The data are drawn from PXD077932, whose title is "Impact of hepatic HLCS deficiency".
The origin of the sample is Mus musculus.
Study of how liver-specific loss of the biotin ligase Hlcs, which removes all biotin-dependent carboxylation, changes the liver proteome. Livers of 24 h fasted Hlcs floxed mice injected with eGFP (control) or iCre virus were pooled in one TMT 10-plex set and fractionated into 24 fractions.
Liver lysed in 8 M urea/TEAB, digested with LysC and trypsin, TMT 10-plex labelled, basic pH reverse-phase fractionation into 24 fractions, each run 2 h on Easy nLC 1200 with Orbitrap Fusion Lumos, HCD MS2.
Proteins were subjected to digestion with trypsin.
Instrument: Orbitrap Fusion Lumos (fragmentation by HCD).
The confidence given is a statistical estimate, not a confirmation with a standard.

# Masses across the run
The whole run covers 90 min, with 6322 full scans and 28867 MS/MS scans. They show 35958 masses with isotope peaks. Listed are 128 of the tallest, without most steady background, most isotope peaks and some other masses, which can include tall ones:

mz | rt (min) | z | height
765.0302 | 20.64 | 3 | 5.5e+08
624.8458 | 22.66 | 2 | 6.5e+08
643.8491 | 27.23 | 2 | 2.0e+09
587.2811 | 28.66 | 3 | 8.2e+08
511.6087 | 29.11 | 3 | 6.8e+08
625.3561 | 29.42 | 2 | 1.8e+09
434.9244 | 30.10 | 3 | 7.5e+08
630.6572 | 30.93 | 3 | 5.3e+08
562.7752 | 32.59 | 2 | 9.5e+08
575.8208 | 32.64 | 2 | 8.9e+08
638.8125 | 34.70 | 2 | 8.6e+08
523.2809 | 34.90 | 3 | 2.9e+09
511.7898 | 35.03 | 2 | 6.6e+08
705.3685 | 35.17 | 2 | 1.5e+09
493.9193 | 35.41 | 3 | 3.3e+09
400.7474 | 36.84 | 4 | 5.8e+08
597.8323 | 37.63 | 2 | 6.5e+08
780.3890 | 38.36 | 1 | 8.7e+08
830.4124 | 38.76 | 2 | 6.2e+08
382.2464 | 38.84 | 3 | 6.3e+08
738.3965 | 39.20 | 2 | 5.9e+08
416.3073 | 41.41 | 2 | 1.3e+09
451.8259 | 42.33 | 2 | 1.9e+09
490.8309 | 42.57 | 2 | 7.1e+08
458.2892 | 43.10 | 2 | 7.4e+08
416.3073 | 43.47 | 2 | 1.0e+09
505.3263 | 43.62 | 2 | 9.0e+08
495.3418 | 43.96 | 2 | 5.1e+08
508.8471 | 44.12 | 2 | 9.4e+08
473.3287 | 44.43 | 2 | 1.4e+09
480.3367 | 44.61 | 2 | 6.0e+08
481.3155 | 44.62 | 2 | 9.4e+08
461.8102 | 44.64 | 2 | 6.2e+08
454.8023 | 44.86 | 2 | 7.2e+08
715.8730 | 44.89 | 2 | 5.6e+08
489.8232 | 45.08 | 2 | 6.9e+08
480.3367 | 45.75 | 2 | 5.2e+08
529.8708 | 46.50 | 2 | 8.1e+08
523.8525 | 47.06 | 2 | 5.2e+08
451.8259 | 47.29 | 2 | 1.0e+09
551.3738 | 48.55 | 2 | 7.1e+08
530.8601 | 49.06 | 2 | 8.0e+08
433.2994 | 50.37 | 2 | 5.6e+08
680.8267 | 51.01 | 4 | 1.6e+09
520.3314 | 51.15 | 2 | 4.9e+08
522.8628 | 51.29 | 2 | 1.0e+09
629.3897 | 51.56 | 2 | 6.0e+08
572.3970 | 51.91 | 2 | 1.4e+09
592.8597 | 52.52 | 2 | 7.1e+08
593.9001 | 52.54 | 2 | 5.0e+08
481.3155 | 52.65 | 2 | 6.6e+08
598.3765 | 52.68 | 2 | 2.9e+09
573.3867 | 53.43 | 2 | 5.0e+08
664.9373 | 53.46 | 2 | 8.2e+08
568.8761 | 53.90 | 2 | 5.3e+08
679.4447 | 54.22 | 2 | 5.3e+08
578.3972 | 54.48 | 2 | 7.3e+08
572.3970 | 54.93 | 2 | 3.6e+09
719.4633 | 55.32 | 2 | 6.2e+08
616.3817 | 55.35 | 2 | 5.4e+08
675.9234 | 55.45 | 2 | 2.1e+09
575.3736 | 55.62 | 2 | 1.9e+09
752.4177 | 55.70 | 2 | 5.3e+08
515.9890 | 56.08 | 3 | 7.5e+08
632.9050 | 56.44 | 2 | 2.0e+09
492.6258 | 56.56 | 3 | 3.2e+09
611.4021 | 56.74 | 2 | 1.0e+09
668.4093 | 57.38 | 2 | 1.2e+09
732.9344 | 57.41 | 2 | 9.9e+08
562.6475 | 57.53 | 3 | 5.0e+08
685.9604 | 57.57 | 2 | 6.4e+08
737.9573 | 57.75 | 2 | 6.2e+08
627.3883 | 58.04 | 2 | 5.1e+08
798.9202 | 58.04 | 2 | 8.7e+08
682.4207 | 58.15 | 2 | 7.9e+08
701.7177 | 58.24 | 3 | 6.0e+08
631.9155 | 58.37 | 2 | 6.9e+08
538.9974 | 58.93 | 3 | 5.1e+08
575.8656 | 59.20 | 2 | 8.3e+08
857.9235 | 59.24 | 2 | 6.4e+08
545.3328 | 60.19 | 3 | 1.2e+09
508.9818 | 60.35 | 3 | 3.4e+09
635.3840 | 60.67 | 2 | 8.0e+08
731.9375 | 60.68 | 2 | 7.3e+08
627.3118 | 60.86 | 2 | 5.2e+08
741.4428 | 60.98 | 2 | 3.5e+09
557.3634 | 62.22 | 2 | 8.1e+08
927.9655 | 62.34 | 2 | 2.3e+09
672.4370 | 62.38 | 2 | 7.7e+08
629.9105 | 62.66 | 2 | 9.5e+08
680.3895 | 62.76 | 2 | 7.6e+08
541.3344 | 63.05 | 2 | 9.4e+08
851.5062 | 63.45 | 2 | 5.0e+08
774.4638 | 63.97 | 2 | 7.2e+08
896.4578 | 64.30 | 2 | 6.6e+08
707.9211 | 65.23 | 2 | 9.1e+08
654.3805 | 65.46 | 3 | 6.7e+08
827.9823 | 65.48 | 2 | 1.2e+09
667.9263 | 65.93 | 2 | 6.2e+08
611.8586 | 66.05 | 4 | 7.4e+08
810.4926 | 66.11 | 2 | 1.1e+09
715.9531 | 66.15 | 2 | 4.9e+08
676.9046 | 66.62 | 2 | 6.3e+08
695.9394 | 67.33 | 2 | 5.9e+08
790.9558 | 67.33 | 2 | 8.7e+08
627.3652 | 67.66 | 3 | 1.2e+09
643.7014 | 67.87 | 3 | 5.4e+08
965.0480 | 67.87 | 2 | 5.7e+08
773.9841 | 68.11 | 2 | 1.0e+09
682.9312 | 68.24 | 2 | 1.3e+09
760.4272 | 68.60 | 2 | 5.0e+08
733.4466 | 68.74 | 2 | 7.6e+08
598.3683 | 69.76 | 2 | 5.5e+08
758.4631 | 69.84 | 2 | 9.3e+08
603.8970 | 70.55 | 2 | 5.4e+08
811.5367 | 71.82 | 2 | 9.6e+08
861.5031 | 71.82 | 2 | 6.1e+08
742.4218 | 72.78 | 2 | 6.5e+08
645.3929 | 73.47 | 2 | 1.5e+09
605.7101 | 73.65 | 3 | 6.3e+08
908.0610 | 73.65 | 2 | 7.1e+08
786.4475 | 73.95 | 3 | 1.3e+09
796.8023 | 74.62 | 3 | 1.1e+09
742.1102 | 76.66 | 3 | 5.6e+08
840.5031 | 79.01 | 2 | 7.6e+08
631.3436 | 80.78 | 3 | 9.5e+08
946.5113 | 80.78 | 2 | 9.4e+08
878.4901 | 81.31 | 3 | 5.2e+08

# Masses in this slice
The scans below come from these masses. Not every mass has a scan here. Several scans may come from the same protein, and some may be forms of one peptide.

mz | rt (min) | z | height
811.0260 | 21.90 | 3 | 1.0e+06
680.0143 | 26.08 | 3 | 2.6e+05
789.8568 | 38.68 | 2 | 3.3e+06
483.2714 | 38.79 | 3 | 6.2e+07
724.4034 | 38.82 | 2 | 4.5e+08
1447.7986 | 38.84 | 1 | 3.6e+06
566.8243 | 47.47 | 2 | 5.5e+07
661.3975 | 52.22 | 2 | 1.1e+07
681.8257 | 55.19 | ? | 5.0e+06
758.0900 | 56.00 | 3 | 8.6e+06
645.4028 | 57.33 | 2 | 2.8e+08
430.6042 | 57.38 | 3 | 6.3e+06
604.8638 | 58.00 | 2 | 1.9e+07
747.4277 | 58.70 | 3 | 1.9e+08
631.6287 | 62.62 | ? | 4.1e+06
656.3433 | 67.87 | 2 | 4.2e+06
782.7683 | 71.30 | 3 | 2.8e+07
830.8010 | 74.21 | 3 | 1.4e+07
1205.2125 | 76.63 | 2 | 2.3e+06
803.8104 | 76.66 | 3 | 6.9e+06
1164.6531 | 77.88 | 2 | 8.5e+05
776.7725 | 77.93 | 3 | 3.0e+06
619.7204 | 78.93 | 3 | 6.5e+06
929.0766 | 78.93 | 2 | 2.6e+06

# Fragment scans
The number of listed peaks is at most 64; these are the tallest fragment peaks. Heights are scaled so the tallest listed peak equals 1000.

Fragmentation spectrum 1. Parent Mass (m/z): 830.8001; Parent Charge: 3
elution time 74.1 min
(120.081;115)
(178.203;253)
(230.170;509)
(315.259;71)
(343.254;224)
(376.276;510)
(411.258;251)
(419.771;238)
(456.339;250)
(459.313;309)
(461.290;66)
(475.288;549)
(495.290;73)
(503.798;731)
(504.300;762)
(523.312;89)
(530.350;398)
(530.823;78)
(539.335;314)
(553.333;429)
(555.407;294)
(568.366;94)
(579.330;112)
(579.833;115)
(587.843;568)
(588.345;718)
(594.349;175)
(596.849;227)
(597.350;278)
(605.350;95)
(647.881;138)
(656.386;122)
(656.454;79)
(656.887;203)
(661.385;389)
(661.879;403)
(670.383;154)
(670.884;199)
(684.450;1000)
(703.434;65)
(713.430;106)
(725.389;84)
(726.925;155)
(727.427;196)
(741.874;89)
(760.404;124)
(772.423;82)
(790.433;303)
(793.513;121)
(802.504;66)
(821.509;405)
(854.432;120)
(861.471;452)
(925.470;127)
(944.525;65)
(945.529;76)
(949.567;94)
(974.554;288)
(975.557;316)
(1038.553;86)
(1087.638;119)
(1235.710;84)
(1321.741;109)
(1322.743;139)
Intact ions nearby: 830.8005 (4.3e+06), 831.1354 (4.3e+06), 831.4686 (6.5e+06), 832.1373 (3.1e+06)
Annotation:
- y1, 376.276
- y2, 523.312
- y3, 594.349
- y4, 725.389
- y5, 854.432
- y6, 925.470
- y7, 1038.553
- b1, 343.254
- b2, 456.339
- b3, 555.407
- b4, 684.450
- b5, 821.509
- b5++, 411.258
- b6, 949.567
- b6++, 475.288
- b7++, 503.798
- b8++, 553.333
- b9++, 596.849
- b10++, 670.383
- b11++, 726.925
- y2-CH4SO, 459.313
- y3-CH4SO, 530.350
- y5-CH4SO, 790.433
- y6-CH4SO, 861.471
- y7-CH4SO, 974.554
- b7-NH3++, 495.290
- b8-H2O, 1087.638
- b9-H2O++, 587.843
- b10-H2O, 1321.741
- b10-NH3, 1322.743
- a1, 315.259
- a4, 656.454
- a5, 793.513
- immonium F, 120.081
- tag ion, 230.170
- b7++ iso1, 504.300
- b9-H2O++ iso1, 588.345
- b9++ iso1, 597.350
- b10++ iso1, 670.884
- b11++ iso1, 727.427
- y7-CH4SO iso1, 975.557
Matches:
* [TMT6plex]-LLVEHQGVSFLLAEMAM[Oxidation]K[TMT6plex] | confident

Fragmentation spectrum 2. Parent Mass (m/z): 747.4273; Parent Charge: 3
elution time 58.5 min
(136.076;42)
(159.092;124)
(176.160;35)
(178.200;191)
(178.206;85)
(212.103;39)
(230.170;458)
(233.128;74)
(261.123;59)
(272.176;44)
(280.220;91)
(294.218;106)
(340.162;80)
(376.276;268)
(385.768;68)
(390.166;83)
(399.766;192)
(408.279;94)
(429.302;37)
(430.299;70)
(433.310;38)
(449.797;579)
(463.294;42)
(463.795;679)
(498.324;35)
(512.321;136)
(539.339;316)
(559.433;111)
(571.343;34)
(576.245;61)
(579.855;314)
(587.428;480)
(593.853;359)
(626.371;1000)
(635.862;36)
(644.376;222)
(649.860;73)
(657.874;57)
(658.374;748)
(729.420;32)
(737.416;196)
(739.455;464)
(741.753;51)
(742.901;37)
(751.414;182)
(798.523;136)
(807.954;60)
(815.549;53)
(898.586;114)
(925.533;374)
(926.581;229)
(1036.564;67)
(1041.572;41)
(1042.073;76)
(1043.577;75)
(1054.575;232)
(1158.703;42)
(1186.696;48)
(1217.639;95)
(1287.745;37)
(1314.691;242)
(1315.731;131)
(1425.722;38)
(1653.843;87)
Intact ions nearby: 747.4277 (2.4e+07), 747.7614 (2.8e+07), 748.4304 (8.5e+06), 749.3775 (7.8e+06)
Annotation:
- y1, 376.276
- y2, 539.339
- y3, 626.371
- y4, 739.455
- y5, 925.533
- y6, 1054.575
- y7, 1217.639
- y8, 1314.691
- y11, 1653.843
- b1, 587.428
- b1++, 294.218
- b3, 798.523
- b3++, 399.766
- b4, 926.581
- b4++, 463.795
- b5++, 512.321
- b6, 1186.696
- b6++, 593.853
- b7, 1315.731
- b7++, 658.374
- b8++, 751.414
- b9++, 807.954
- y6-H2O, 1036.564
- y9-NH3, 1425.722
- b7-NH3++, 649.860
- b8-NH3++, 742.901
- a1, 559.433
- a4, 898.586
- a6, 1158.703
- a7, 1287.745
- p-NH3+++, 741.753
- internal-PN, 212.103
- internal-PY-CO, 233.128
- internal-PY, 261.123
- internal-PNQ, 340.162
- internal-PYE, 390.166
- internal-PYEW, 576.245
- immonium Y, 136.076
- immonium W, 159.092
- tag ion, 230.170
Matches:
* [TMT6plex]-K[TMT6plex]PNQPYEWISYK[TMT6plex] | confident

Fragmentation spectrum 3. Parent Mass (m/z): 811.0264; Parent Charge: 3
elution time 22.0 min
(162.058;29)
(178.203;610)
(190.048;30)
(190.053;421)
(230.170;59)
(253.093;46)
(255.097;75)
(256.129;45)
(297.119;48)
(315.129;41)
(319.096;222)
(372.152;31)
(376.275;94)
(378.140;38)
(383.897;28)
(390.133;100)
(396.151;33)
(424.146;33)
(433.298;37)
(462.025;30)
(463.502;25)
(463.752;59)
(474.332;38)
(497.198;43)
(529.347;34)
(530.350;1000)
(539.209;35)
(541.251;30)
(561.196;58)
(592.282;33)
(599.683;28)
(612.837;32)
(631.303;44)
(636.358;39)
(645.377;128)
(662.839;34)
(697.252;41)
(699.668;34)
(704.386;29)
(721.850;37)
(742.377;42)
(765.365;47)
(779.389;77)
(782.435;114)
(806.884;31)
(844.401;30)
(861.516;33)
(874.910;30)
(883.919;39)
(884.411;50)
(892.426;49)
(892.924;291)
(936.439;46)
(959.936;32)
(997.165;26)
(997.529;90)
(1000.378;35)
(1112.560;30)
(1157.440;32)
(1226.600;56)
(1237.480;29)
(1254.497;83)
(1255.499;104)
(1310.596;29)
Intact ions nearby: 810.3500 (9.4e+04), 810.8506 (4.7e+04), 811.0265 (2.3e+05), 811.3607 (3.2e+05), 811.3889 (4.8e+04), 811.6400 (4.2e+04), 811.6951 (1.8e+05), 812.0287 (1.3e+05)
Annotation:
- y1, 376.275
- y2, 433.298
- y3, 530.350
- y4, 645.377
- y5, 782.435
- y7, 997.529
- y8, 1112.560
- y9, 1226.600
- y16++, 892.426
- b1, 190.053
- b2, 319.096
- b3, 390.133
- b5, 561.196
- y16-NH3++, 883.919
- b2-CH4SO, 255.097
- b5-CH4SO, 497.198
- a1, 162.058
- internal-HD, 253.093
- internal-PGT, 256.129
- internal-EAN-H2O, 297.119
- internal-EAN, 315.129
- internal-EANG, 372.152
- tag ion, 230.170
Matches:
* [Acetyl]-M[Oxidation]EANGSPGTSGSANDSQHDPGK[TMT6plex] | confident

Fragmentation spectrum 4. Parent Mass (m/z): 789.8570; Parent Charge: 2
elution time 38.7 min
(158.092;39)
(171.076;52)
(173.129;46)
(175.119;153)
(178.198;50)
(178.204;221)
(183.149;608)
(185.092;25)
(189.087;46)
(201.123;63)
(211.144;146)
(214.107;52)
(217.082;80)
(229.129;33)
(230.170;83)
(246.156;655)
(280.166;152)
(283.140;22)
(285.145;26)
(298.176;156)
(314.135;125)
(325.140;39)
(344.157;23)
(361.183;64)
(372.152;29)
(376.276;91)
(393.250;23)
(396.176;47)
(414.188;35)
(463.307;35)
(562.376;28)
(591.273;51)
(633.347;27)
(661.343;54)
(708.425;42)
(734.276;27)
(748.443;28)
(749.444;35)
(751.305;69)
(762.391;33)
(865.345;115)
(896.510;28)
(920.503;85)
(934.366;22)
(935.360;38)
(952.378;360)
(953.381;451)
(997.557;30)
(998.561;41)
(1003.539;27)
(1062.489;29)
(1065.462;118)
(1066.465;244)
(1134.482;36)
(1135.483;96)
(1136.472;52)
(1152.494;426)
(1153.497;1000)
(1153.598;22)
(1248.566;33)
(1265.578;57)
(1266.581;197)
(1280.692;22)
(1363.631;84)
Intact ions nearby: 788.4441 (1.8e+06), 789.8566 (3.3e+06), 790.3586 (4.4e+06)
Annotation:
- y1, 175.119
- y2, 246.156
- y3, 361.183
- y5, 591.273
- y6, 751.305
- y7, 865.345
- y8, 952.378
- y9, 1065.462
- y10, 1152.494
- y11, 1265.578
- b2, 217.082
- b3, 314.135
- y1-NH3, 158.092
- y2-NH3, 229.129
- y3-NH3, 344.157
- y6-NH3, 734.276
- y8-H2O, 934.366
- y8-NH3, 935.360
- y10-H2O, 1134.482
- a2, 189.087
- internal-PIS-H2O, 280.166
- internal-PIS, 298.176
Matches:
* TDPISLSNC[Carbamidomethyl]TEDAR | confident

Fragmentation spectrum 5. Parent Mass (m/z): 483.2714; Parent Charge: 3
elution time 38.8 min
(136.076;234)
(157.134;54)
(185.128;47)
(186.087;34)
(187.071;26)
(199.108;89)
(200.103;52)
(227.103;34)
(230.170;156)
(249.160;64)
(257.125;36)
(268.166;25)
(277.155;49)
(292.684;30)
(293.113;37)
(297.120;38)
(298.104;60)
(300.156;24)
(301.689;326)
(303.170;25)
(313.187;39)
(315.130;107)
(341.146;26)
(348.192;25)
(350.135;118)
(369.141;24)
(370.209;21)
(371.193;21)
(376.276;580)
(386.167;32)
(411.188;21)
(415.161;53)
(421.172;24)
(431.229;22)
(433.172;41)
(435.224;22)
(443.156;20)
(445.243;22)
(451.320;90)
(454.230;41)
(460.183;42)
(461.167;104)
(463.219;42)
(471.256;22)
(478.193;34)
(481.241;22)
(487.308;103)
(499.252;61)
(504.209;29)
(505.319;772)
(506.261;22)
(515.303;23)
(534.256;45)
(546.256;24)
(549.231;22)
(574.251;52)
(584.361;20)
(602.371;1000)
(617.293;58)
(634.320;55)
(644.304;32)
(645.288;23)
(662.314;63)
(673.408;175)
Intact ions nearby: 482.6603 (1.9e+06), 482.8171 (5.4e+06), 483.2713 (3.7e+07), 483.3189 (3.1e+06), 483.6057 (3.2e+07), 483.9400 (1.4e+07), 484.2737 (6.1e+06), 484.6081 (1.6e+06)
Annotation:
- y1, 376.276
- y2, 505.319
- y3, 602.371
- y3++, 301.689
- y4, 673.408
- b2, 185.128
- b3, 313.187
- b4, 370.209
- b5, 499.252
- b6, 662.314
- y2-H2O, 487.308
- y3-H2O, 584.361
- y3-H2O++, 292.684
- b5-H2O, 481.241
- b6-H2O, 644.304
- b6-NH3, 645.288
- a2, 157.134
- a5, 471.256
- a6, 634.320
- internal-QG, 186.087
- internal-GE, 187.071
- internal-PE-CO, 199.108
- internal-AQ, 200.103
- internal-PE, 227.103
- internal-YI-CO, 249.160
- internal-AQG, 257.125
- internal-YI, 277.155
- internal-EY, 293.113
- internal-QGE-H2O, 297.120
- internal-QGE, 315.130
- internal-YIA, 348.192
- internal-GEY, 350.135
- internal-AQGE, 386.167
- internal-YIAP, 445.243
- internal-GEYI, 463.219
- internal-QGEY, 478.193
- immonium Y, 136.076
- tag ion, 230.170
Matches:
* LAQGEYIAPEK[TMT6plex] | confident

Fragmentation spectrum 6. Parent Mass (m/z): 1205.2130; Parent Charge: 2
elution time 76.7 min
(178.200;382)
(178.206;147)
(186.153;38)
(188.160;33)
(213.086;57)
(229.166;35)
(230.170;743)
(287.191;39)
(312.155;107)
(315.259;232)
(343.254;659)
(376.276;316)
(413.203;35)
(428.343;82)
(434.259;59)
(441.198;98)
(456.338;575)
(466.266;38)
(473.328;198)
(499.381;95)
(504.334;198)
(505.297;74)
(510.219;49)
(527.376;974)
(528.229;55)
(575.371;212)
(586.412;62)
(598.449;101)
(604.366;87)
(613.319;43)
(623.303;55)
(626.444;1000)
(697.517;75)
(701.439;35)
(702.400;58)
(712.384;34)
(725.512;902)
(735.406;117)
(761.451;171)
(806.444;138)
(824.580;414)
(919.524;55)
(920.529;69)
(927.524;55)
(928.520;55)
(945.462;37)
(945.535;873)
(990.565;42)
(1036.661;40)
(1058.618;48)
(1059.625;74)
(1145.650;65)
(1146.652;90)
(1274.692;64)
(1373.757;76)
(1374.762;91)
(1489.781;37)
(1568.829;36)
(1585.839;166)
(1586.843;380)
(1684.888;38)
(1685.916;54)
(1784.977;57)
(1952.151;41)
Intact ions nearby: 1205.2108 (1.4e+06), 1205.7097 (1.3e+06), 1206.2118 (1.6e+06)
Annotation:
- y1, 376.276
- y2, 504.334
- y3, 575.371
- y4, 761.451
- y6, 945.535
- y7, 1058.618
- y8, 1145.650
- y9, 1274.692
- y10, 1373.757
- y12, 1585.839
- b1, 343.254
- b2, 456.338
- b3, 527.376
- b4, 626.444
- b5, 725.512
- b6, 824.580
- b8, 1036.661
- y6-H2O, 927.524
- y12-NH3, 1568.829
- a1, 315.259
- a2, 428.343
- a3, 499.381
- a4, 598.449
- a5, 697.517
- internal-PD, 213.086
- internal-VPD, 312.155
- internal-PDVE, 441.198
- internal-PDVES, 528.229
- tag ion, 230.170
- y6-H2O iso1, 928.520
- y8 iso1, 1146.652
- y10 iso1, 1374.762
Matches:
* [TMT6plex]-LIAVVVPDVESLPSWAQK[TMT6plex] | confident

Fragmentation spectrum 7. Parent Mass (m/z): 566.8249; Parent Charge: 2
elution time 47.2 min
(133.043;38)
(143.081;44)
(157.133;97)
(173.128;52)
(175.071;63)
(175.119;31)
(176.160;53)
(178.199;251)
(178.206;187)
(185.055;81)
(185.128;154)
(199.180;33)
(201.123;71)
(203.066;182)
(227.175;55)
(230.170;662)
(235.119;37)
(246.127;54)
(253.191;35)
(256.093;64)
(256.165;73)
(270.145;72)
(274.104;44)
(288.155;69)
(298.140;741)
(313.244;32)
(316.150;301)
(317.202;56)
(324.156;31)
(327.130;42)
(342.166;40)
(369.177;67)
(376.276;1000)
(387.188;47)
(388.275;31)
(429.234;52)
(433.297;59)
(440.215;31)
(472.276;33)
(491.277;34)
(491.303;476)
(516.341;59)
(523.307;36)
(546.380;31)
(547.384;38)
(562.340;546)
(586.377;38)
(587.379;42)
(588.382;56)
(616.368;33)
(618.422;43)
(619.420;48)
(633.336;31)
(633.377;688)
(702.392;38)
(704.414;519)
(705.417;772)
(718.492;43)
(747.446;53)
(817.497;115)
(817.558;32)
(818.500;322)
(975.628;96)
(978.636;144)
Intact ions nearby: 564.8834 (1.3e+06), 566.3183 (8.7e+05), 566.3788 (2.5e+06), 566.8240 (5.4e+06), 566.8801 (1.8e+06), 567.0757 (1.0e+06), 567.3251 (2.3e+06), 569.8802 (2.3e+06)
Annotation:
- y1, 376.276
- y2, 491.303
- y3, 562.340
- y4, 633.377
- y5, 704.414
- y6, 817.497
- b2, 203.066
- b3, 316.150
- b4, 429.234
- b2-H2O, 185.055
- b3-H2O, 298.140
- a2, 175.071
- a3, 288.155
- internal-AA, 143.081
- internal-LA-CO, 157.133
- internal-SI-CO, 173.128
- internal-LA, 185.128
- internal-IL-CO, 199.180
- internal-SI, 201.123
- internal-IL, 227.175
- internal-LAA, 256.165
- tag ion, 230.170
Matches:
* DSILAAADK[TMT6plex] | confident

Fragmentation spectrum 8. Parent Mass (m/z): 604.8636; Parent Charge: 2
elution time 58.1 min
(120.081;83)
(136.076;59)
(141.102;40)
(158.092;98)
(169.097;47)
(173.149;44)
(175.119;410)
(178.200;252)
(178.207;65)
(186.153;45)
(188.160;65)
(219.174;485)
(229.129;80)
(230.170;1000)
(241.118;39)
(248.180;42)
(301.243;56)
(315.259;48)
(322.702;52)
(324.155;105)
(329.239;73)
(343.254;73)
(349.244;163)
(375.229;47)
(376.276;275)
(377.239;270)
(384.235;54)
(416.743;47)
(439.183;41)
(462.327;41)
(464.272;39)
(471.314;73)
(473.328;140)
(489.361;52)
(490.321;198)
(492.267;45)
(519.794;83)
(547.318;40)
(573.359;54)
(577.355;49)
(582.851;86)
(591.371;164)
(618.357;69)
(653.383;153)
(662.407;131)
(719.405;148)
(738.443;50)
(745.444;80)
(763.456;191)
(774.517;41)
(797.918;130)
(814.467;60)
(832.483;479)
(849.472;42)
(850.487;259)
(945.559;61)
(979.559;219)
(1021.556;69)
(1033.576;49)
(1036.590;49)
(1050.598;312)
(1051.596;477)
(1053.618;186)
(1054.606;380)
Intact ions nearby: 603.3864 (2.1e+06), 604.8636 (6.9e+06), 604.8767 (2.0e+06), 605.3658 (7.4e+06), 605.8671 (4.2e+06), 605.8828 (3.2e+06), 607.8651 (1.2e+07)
Annotation:
- y1, 175.119
- y5, 547.318
- y6, 618.357
- y7, 719.405
- y8, 832.483
- y8++, 416.743
- b1, 377.239
- b2, 490.321
- b3, 591.371
- b4, 662.407
- b5, 763.456
- b6, 850.487
- y1-NH3, 158.092
- y2-NH3, 229.129
- b3-H2O, 573.359
- b5-H2O, 745.444
- b7-H2O, 945.559
- a1, 349.244
- a2, 462.327
- immonium F, 120.081
- tag ion, 230.170
Matches:
* [TMT6plex]-FLTATSLAR | confident

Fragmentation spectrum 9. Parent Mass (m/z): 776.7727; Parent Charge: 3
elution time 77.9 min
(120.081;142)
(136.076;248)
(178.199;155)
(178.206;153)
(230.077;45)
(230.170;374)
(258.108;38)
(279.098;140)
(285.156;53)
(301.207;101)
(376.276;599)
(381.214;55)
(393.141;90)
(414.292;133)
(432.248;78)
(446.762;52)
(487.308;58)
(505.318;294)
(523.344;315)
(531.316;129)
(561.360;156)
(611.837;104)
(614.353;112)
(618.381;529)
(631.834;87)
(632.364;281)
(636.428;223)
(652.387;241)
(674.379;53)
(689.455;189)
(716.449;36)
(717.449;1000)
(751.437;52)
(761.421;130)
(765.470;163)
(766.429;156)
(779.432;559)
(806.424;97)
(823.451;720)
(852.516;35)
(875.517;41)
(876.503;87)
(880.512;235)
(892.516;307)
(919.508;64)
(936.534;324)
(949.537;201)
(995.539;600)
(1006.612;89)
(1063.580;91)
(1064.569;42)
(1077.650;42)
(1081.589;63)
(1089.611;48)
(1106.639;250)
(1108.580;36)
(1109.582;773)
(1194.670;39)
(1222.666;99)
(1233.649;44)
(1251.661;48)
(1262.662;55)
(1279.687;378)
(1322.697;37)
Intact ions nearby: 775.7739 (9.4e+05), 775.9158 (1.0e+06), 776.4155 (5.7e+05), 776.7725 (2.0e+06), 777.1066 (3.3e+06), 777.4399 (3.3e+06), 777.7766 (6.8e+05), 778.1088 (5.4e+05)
Annotation:
- y1, 376.276
- y2, 505.318
- y3, 652.387
- y4, 766.429
- y5, 823.451
- y6, 936.534
- y8, 1106.639
- b1, 301.207
- b2, 414.292
- b3, 561.360
- b4, 618.381
- b5, 717.449
- b6, 880.512
- b7, 995.539
- b8, 1109.582
- b9, 1222.666
- b10, 1279.687
- y2-H2O, 487.308
- y6-NH3, 919.508
- y8-NH3, 1089.611
- b10-NH3, 1262.662
- a5, 689.455
- a6, 852.516
- a8, 1081.589
- a9, 1194.670
- internal-DN, 230.077
- internal-YD, 279.098
- internal-NIG, 285.156
- internal-YDN, 393.141
- immonium F, 120.081
- immonium Y, 136.076
- tag ion, 230.170
Matches:
* [TMT6plex]-ALFGVYDNIGILGNFEK[TMT6plex] | confident

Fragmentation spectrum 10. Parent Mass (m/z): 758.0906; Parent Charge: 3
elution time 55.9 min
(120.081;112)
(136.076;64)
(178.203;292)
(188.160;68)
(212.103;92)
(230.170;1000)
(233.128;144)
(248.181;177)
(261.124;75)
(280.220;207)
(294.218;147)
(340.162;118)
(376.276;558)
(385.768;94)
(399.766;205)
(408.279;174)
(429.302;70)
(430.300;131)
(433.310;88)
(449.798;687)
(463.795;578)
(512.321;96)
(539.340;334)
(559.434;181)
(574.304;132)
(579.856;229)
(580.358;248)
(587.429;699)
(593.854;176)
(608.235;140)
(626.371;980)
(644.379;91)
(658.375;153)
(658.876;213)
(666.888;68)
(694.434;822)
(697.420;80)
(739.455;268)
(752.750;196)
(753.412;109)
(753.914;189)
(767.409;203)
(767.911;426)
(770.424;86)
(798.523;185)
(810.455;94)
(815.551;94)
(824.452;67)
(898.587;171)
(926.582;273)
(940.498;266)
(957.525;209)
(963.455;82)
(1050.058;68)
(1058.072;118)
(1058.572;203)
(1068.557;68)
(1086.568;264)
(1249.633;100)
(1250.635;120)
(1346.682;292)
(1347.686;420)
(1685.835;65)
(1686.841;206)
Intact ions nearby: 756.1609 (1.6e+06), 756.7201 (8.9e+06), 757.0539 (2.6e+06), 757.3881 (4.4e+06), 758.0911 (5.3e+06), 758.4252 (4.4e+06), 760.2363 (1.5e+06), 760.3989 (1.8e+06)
Against scan 2, this peptide measures about 31.99 Da heavier. The peaks in common include that scan's b4++, b5++, b6++, b7++, y1, y2, y3 and y4. Shifted by that mass, divided by the ion's charge: scan 2's b8++ to 767.409, y5 to 957.525, y6 to 1086.568, y7 to 1249.633, y8 to 1346.682.
Annotation:
- y1, 376.276
- y2, 539.340
- y3, 626.371
- y4, 739.455
- y5, 957.525
- y6, 1086.568
- y7, 1249.633
- y8, 1346.682
- y11, 1685.835
- b1, 587.429
- b1++, 294.218
- b3, 798.523
- b3++, 399.766
- b4, 926.582
- b4++, 463.795
- b5++, 512.321
- b6++, 593.854
- b7++, 658.375
- b8++, 767.409
- y5-NH3, 940.498
- y6-H2O, 1068.557
- a1, 559.434
- a4, 898.587
- internal-PN, 212.103
- internal-PY-CO, 233.128
- internal-PY, 261.124
- internal-PNQ, 340.162
- internal-PYEW[Dioxidation], 608.235
- immonium Y, 136.076
- tag ion, 230.170
- b7++ iso1, 658.876
- y7 iso1, 1250.635
- y8 iso1, 1347.686
Matches:
* [TMT6plex]-K[TMT6plex]PNQPYEW[Dioxidation]ISYK[TMT6plex] | fairly confident

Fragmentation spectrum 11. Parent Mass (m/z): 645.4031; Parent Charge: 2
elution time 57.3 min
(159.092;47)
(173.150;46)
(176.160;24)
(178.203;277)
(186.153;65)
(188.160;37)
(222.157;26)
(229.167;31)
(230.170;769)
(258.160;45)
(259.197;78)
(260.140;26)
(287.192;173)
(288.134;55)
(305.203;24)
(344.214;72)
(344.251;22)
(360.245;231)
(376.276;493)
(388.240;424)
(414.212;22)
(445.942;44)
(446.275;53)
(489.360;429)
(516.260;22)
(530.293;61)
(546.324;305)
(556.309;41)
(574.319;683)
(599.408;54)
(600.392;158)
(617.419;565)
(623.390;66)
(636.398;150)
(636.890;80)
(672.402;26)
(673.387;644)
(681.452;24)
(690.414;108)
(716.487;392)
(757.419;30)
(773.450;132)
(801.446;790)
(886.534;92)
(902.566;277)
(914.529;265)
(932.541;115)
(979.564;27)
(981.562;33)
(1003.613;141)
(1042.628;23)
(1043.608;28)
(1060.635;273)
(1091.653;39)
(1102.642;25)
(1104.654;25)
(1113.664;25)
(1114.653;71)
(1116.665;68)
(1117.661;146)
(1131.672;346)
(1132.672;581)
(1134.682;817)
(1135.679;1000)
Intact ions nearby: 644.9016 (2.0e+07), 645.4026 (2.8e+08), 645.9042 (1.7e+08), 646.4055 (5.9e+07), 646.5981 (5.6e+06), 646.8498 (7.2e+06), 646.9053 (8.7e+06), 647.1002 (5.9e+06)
Annotation:
- y1, 376.276
- y2, 489.360
- y3, 617.419
- y4, 716.487
- y5, 902.566
- y6, 1003.613
- b1, 287.192
- b2, 388.240
- b3, 574.319
- b4, 673.387
- b5, 801.446
- b6, 914.529
- y3-H2O, 599.408
- y3-NH3, 600.392
- b3-H2O, 556.309
- a1, 259.197
- a2, 360.245
- a3, 546.324
- a5, 773.450
- a6, 886.534
- p-H2O++, 636.398
- p-NH3++, 636.890
- internal-TW-CO, 260.140
- internal-TW, 288.134
- internal-WVQ, 414.212
- immonium W, 159.092
- tag ion, 230.170
Matches:
* [TMT6plex]-GTWVQLK[TMT6plex] | confident

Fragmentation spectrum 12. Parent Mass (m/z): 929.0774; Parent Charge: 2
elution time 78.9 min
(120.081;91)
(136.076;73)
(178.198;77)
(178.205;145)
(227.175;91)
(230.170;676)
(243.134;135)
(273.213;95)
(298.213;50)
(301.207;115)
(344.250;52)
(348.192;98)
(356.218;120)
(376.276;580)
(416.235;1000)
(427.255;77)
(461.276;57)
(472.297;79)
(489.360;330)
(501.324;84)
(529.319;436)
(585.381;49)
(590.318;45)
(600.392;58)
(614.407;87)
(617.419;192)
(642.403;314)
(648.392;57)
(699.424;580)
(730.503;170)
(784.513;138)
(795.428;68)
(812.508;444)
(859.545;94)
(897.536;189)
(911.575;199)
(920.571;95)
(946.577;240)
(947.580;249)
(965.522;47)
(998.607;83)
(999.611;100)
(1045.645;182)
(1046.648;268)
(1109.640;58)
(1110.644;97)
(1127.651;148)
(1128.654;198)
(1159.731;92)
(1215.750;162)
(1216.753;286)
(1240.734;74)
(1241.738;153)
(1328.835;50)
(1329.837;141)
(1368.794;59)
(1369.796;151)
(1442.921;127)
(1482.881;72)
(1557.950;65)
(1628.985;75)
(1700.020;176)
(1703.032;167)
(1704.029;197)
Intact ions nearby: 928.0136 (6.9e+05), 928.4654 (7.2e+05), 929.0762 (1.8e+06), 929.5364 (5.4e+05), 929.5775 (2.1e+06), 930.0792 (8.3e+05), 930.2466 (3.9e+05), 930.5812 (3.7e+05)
Annotation:
- y1, 376.276
- y2, 489.360
- y3, 617.419
- y4, 730.503
- y5, 859.545
- y6, 946.577
- y7, 1045.645
- y9, 1215.750
- y10, 1328.835
- b1, 301.207
- b2, 416.235
- b3, 529.319
- b4, 642.403
- b5, 699.424
- b6, 812.508
- b7, 911.575
- b8, 998.607
- b9, 1127.651
- b10, 1240.734
- b11, 1368.794
- y3-NH3, 600.392
- b9-H2O, 1109.640
- a1, 273.213
- a3, 501.324
- a4, 614.407
- a6, 784.513
- p-NH3++, 920.571
- internal-LL, 227.175
- internal-EL, 243.134
- tag ion, 230.170
- y6 iso1, 947.580
- b8 iso1, 999.611
- b9 iso1, 1128.654
Matches:
* [TMT6plex]-ADLLGIVSELQLK[TMT6plex] | confident

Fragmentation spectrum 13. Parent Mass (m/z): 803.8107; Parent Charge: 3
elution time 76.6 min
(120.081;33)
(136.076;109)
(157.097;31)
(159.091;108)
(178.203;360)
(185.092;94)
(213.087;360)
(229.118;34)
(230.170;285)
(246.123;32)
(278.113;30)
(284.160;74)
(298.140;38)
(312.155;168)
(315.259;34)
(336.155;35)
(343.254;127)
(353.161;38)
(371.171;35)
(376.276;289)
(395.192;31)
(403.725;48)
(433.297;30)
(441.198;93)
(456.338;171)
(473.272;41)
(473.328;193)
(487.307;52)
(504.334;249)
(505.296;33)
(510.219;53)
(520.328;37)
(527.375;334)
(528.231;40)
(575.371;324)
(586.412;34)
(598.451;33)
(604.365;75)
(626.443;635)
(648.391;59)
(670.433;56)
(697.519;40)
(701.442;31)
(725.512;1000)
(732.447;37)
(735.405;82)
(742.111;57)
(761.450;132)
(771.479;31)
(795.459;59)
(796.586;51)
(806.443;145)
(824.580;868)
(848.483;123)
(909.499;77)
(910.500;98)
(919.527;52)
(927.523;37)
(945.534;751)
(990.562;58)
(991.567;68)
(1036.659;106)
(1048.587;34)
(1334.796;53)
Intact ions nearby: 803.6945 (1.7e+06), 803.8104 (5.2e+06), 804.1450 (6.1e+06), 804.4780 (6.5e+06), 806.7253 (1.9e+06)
Same neutral mass as scan 6, in a different charge state and at about the same time. Shared peaks include scan 6's b5, b6, b8, y1, y2, y3, y4 and y6.
Annotation:
- y1, 376.276
- y2, 504.334
- y3, 575.371
- y4, 761.450
- y5, 848.483
- y6, 945.534
- y6++, 473.272
- b1, 343.254
- b2, 456.338
- b3, 527.375
- b4, 626.443
- b5, 725.512
- b6, 824.580
- b8, 1036.659
- y2-NH3, 487.307
- y6-H2O, 927.523
- a1, 315.259
- a4, 598.451
- a5, 697.519
- a6, 796.586
- internal-PS-CO, 157.097
- internal-PS, 185.092
- internal-PD, 213.087
- internal-VE, 229.118
- internal-VPD, 312.155
- internal-PSW-H2O, 353.161
- internal-PSW, 371.171
- internal-PDVE, 441.198
- internal-PDVES, 528.231
- immonium W, 159.091
- tag ion, 230.170
Matches:
* [TMT6plex]-LIAVVVPDVESLPSWAQK[TMT6plex] | confident

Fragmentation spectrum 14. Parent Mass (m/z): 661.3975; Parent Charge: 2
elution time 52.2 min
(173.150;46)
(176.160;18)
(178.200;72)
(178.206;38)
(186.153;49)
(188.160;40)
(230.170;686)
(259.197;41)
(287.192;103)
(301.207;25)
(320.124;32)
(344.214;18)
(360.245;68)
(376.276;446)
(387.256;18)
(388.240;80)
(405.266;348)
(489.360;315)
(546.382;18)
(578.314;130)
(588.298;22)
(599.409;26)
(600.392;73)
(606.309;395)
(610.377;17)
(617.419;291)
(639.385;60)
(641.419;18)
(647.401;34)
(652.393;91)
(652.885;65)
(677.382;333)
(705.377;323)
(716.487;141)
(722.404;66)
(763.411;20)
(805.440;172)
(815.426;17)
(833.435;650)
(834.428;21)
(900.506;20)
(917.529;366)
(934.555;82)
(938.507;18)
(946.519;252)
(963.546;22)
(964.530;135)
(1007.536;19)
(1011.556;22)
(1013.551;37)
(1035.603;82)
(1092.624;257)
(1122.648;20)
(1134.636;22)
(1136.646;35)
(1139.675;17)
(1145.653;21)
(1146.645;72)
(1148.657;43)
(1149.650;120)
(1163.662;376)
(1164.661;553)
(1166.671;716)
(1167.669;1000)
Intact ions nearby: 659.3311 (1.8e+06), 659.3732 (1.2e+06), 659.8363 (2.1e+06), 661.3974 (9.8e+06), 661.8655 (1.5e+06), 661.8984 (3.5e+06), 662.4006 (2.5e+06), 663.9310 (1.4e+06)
Relative to scan 11, this peptide measures about 31.99 Da heavier. Recurring here: that scan's b1, b2, y1, y2, y3 and y4. Moved by the same mass: that scan's b3 to 606.309, b4 to 705.377, b5 to 833.435, b6 to 946.519, y5 to 934.555.
Annotation:
- y1, 376.276
- y2, 489.360
- y3, 617.419
- y4, 716.487
- y5, 934.555
- y6, 1035.603
- b1, 287.192
- b2, 388.240
- b3, 606.309
- b4, 705.377
- b5, 833.435
- b6, 946.519
- y3-H2O, 599.409
- y3-NH3, 600.392
- y5-NH3, 917.529
- b3-H2O, 588.298
- b5-H2O, 815.426
- a1, 259.197
- a2, 360.245
- a3, 578.314
- a4, 677.382
- a5, 805.440
- p-H2O++, 652.393
- p-NH3++, 652.885
- internal-TW[Dioxidation], 320.124
- tag ion, 230.170
Matches:
* [TMT6plex]-GTW[Dioxidation]VQLK[TMT6plex] | fairly confident

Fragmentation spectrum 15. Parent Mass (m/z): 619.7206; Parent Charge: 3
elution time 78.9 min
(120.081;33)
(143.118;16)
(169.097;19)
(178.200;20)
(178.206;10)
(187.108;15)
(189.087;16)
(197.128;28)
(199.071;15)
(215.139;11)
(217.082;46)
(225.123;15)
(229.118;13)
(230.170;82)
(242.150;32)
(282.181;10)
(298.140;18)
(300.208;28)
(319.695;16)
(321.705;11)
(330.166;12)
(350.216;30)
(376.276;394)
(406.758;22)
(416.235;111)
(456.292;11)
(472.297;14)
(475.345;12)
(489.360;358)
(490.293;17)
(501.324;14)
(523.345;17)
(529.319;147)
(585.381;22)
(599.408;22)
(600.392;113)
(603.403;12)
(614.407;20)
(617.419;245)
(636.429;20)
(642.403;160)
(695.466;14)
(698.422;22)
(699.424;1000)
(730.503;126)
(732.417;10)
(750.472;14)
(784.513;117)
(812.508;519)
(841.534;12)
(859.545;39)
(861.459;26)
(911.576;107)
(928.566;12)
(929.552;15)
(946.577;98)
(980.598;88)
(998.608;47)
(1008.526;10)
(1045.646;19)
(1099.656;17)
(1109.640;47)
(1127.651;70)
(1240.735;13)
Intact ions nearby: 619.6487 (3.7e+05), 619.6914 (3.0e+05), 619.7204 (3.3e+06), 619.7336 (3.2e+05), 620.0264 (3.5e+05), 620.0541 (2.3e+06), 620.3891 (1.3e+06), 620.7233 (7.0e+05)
Same neutral mass as scan 12, at another charge and at about the same time. The peaks in common include scan 12's b10, y1, y2, y3, y4, y5, y6 and y7.
Annotation:
- y1, 376.276
- y2, 489.360
- y3, 617.419
- y4, 730.503
- y5, 859.545
- y6, 946.577
- y7, 1045.646
- b2, 416.235
- b3, 529.319
- b4, 642.403
- b5, 699.424
- b6, 812.508
- b7, 911.576
- b8, 998.608
- b9, 1127.651
- b10, 1240.735
- y3-H2O, 599.408
- y3-NH3, 600.392
- y5-H2O, 841.534
- y6-H2O, 928.566
- y6-NH3, 929.552
- b8-H2O, 980.598
- b9-H2O, 1109.640
- a3, 501.324
- a4, 614.407
- a6, 784.513
- a9, 1099.656
- internal-VS-H2O, 169.097
- internal-VS, 187.108
- internal-SE-CO, 189.087
- internal-SE-H2O, 199.071
- internal-SE, 217.082
- internal-DL, 229.118
- internal-LQ, 242.150
- internal-SEL, 330.166
- tag ion, 230.170
Matches:
* [TMT6plex]-ADLLGIVSELQLK[TMT6plex] | confident
Probable co-eluting peptide: [TMT6plex]-LEIM[Oxidation]EFVNFLK[TMT6plex] (3+), giving b2 472.297, b3 585.381, y3 636.429, b4 732.417, y4 750.472, b5 861.459, b6 1008.526

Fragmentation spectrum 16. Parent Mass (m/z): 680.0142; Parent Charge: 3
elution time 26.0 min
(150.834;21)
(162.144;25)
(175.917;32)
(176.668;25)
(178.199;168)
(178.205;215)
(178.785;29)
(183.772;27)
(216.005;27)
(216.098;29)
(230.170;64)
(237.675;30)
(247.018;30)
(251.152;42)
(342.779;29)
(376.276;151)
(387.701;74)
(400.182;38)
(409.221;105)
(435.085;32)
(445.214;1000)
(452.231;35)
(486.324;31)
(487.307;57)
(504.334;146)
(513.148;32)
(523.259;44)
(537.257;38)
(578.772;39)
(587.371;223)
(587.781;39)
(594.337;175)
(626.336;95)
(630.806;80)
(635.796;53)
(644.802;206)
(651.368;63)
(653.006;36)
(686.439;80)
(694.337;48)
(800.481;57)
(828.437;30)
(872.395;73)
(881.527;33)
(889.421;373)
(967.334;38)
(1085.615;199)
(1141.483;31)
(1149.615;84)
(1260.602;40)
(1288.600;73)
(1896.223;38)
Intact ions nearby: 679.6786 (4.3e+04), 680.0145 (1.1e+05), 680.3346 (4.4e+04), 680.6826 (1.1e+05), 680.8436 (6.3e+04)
Annotation:
- y1, 376.276
- y2, 504.334
- y3, 651.368
- y8, 1149.615
- b2++, 251.152
- b5++, 387.701
- b6, 889.421
- b6++, 445.214
- b8++, 537.257
- b9++, 587.781
- b10, 1288.600
- b10++, 644.802
- b11++, 694.337
- y2-H2O, 486.324
- y2-NH3, 487.307
- y3-CH4SO, 587.371
- y4-CH4SO, 686.439
- y5-CH4SO, 800.481
- y8-CH4SO, 1085.615
- b6-NH3, 872.395
- b9-H2O++, 578.772
- b10-H2O++, 635.796
- a10, 1260.602
- internal-TN, 216.098
- internal-PSTN, 400.182
- tag ion, 230.170
Matches:
* [TMT6plex]-RDGSEDPSTNVM[Oxidation]QK[TMT6plex] | confident

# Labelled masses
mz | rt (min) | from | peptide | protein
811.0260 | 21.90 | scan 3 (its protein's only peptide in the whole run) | [Acetyl]-M[Oxidation]EANGSPGTSGSANDSQHDPGK[TMT6plex] | Msi2 (rests on one peptide)
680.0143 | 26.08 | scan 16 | [TMT6plex]-RDGSEDPSTNVM[Oxidation]QK[TMT6plex] | Smg9
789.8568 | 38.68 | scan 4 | TDPISLSNC[Carbamidomethyl]TEDAR | Optn
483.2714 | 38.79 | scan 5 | LAQGEYIAPEK[TMT6plex] | Acsl1 (or a close relative)
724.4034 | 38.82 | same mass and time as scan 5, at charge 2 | LAQGEYIAPEK[TMT6plex] | Acsl1 (or a close relative)
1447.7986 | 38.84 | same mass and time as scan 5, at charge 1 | LAQGEYIAPEK[TMT6plex] | Acsl1 (or a close relative)
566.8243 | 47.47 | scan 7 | DSILAAADK[TMT6plex] | Aadat
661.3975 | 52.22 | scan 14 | [TMT6plex]-GTW[Dioxidation]VQLK[TMT6plex] | Rpl21
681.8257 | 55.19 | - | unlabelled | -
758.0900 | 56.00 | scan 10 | [TMT6plex]-K[TMT6plex]PNQPYEW[Dioxidation]ISYK[TMT6plex] | Acsl1
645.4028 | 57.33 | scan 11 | [TMT6plex]-GTWVQLK[TMT6plex] | Rpl21
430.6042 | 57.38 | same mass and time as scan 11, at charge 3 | [TMT6plex]-GTWVQLK[TMT6plex] | Rpl21
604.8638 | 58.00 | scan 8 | [TMT6plex]-FLTATSLAR | Aadat
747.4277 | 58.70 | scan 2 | [TMT6plex]-K[TMT6plex]PNQPYEWISYK[TMT6plex] | Acsl1
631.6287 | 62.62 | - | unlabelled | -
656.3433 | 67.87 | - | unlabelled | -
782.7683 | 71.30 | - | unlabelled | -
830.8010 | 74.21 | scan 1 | [TMT6plex]-LLVEHQGVSFLLAEMAM[Oxidation]K[TMT6plex] | Acadm
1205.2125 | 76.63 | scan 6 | [TMT6plex]-LIAVVVPDVESLPSWAQK[TMT6plex] | Acsl1
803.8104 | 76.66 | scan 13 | [TMT6plex]-LIAVVVPDVESLPSWAQK[TMT6plex] | Acsl1
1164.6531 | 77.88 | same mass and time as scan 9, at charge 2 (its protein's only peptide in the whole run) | [TMT6plex]-ALFGVYDNIGILGNFEK[TMT6plex] | Mrpl51 (rests on one peptide)
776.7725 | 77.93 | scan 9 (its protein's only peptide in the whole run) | [TMT6plex]-ALFGVYDNIGILGNFEK[TMT6plex] | Mrpl51 (rests on one peptide)
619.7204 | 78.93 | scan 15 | [TMT6plex]-ADLLGIVSELQLK[TMT6plex] | Optn
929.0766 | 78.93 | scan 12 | [TMT6plex]-ADLLGIVSELQLK[TMT6plex] | Optn

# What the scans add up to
- Scans 2, 5, 6, 10 and 13: 3 peptides of Long-chain-fatty-acid--CoA ligase 1 (Acsl1, P41216). These scans cover residues 114-125, 563-573 and 598-615 of its 699 residues. 1 of the peptides could also come from a close relative.
- Scans 4, 12 and 15: 2 peptides of Optineurin (Optn, Q8K3K8). These scans cover residues 165-177 and 214-227 of its 584 residues.
- Scans 7 and 8: 2 peptides of Kynurenine/alpha-aminoadipate aminotransferase, mitochondrial (Aadat, Q9WVM8). These scans cover residues 6-14 and 331-339 of its 425 residues.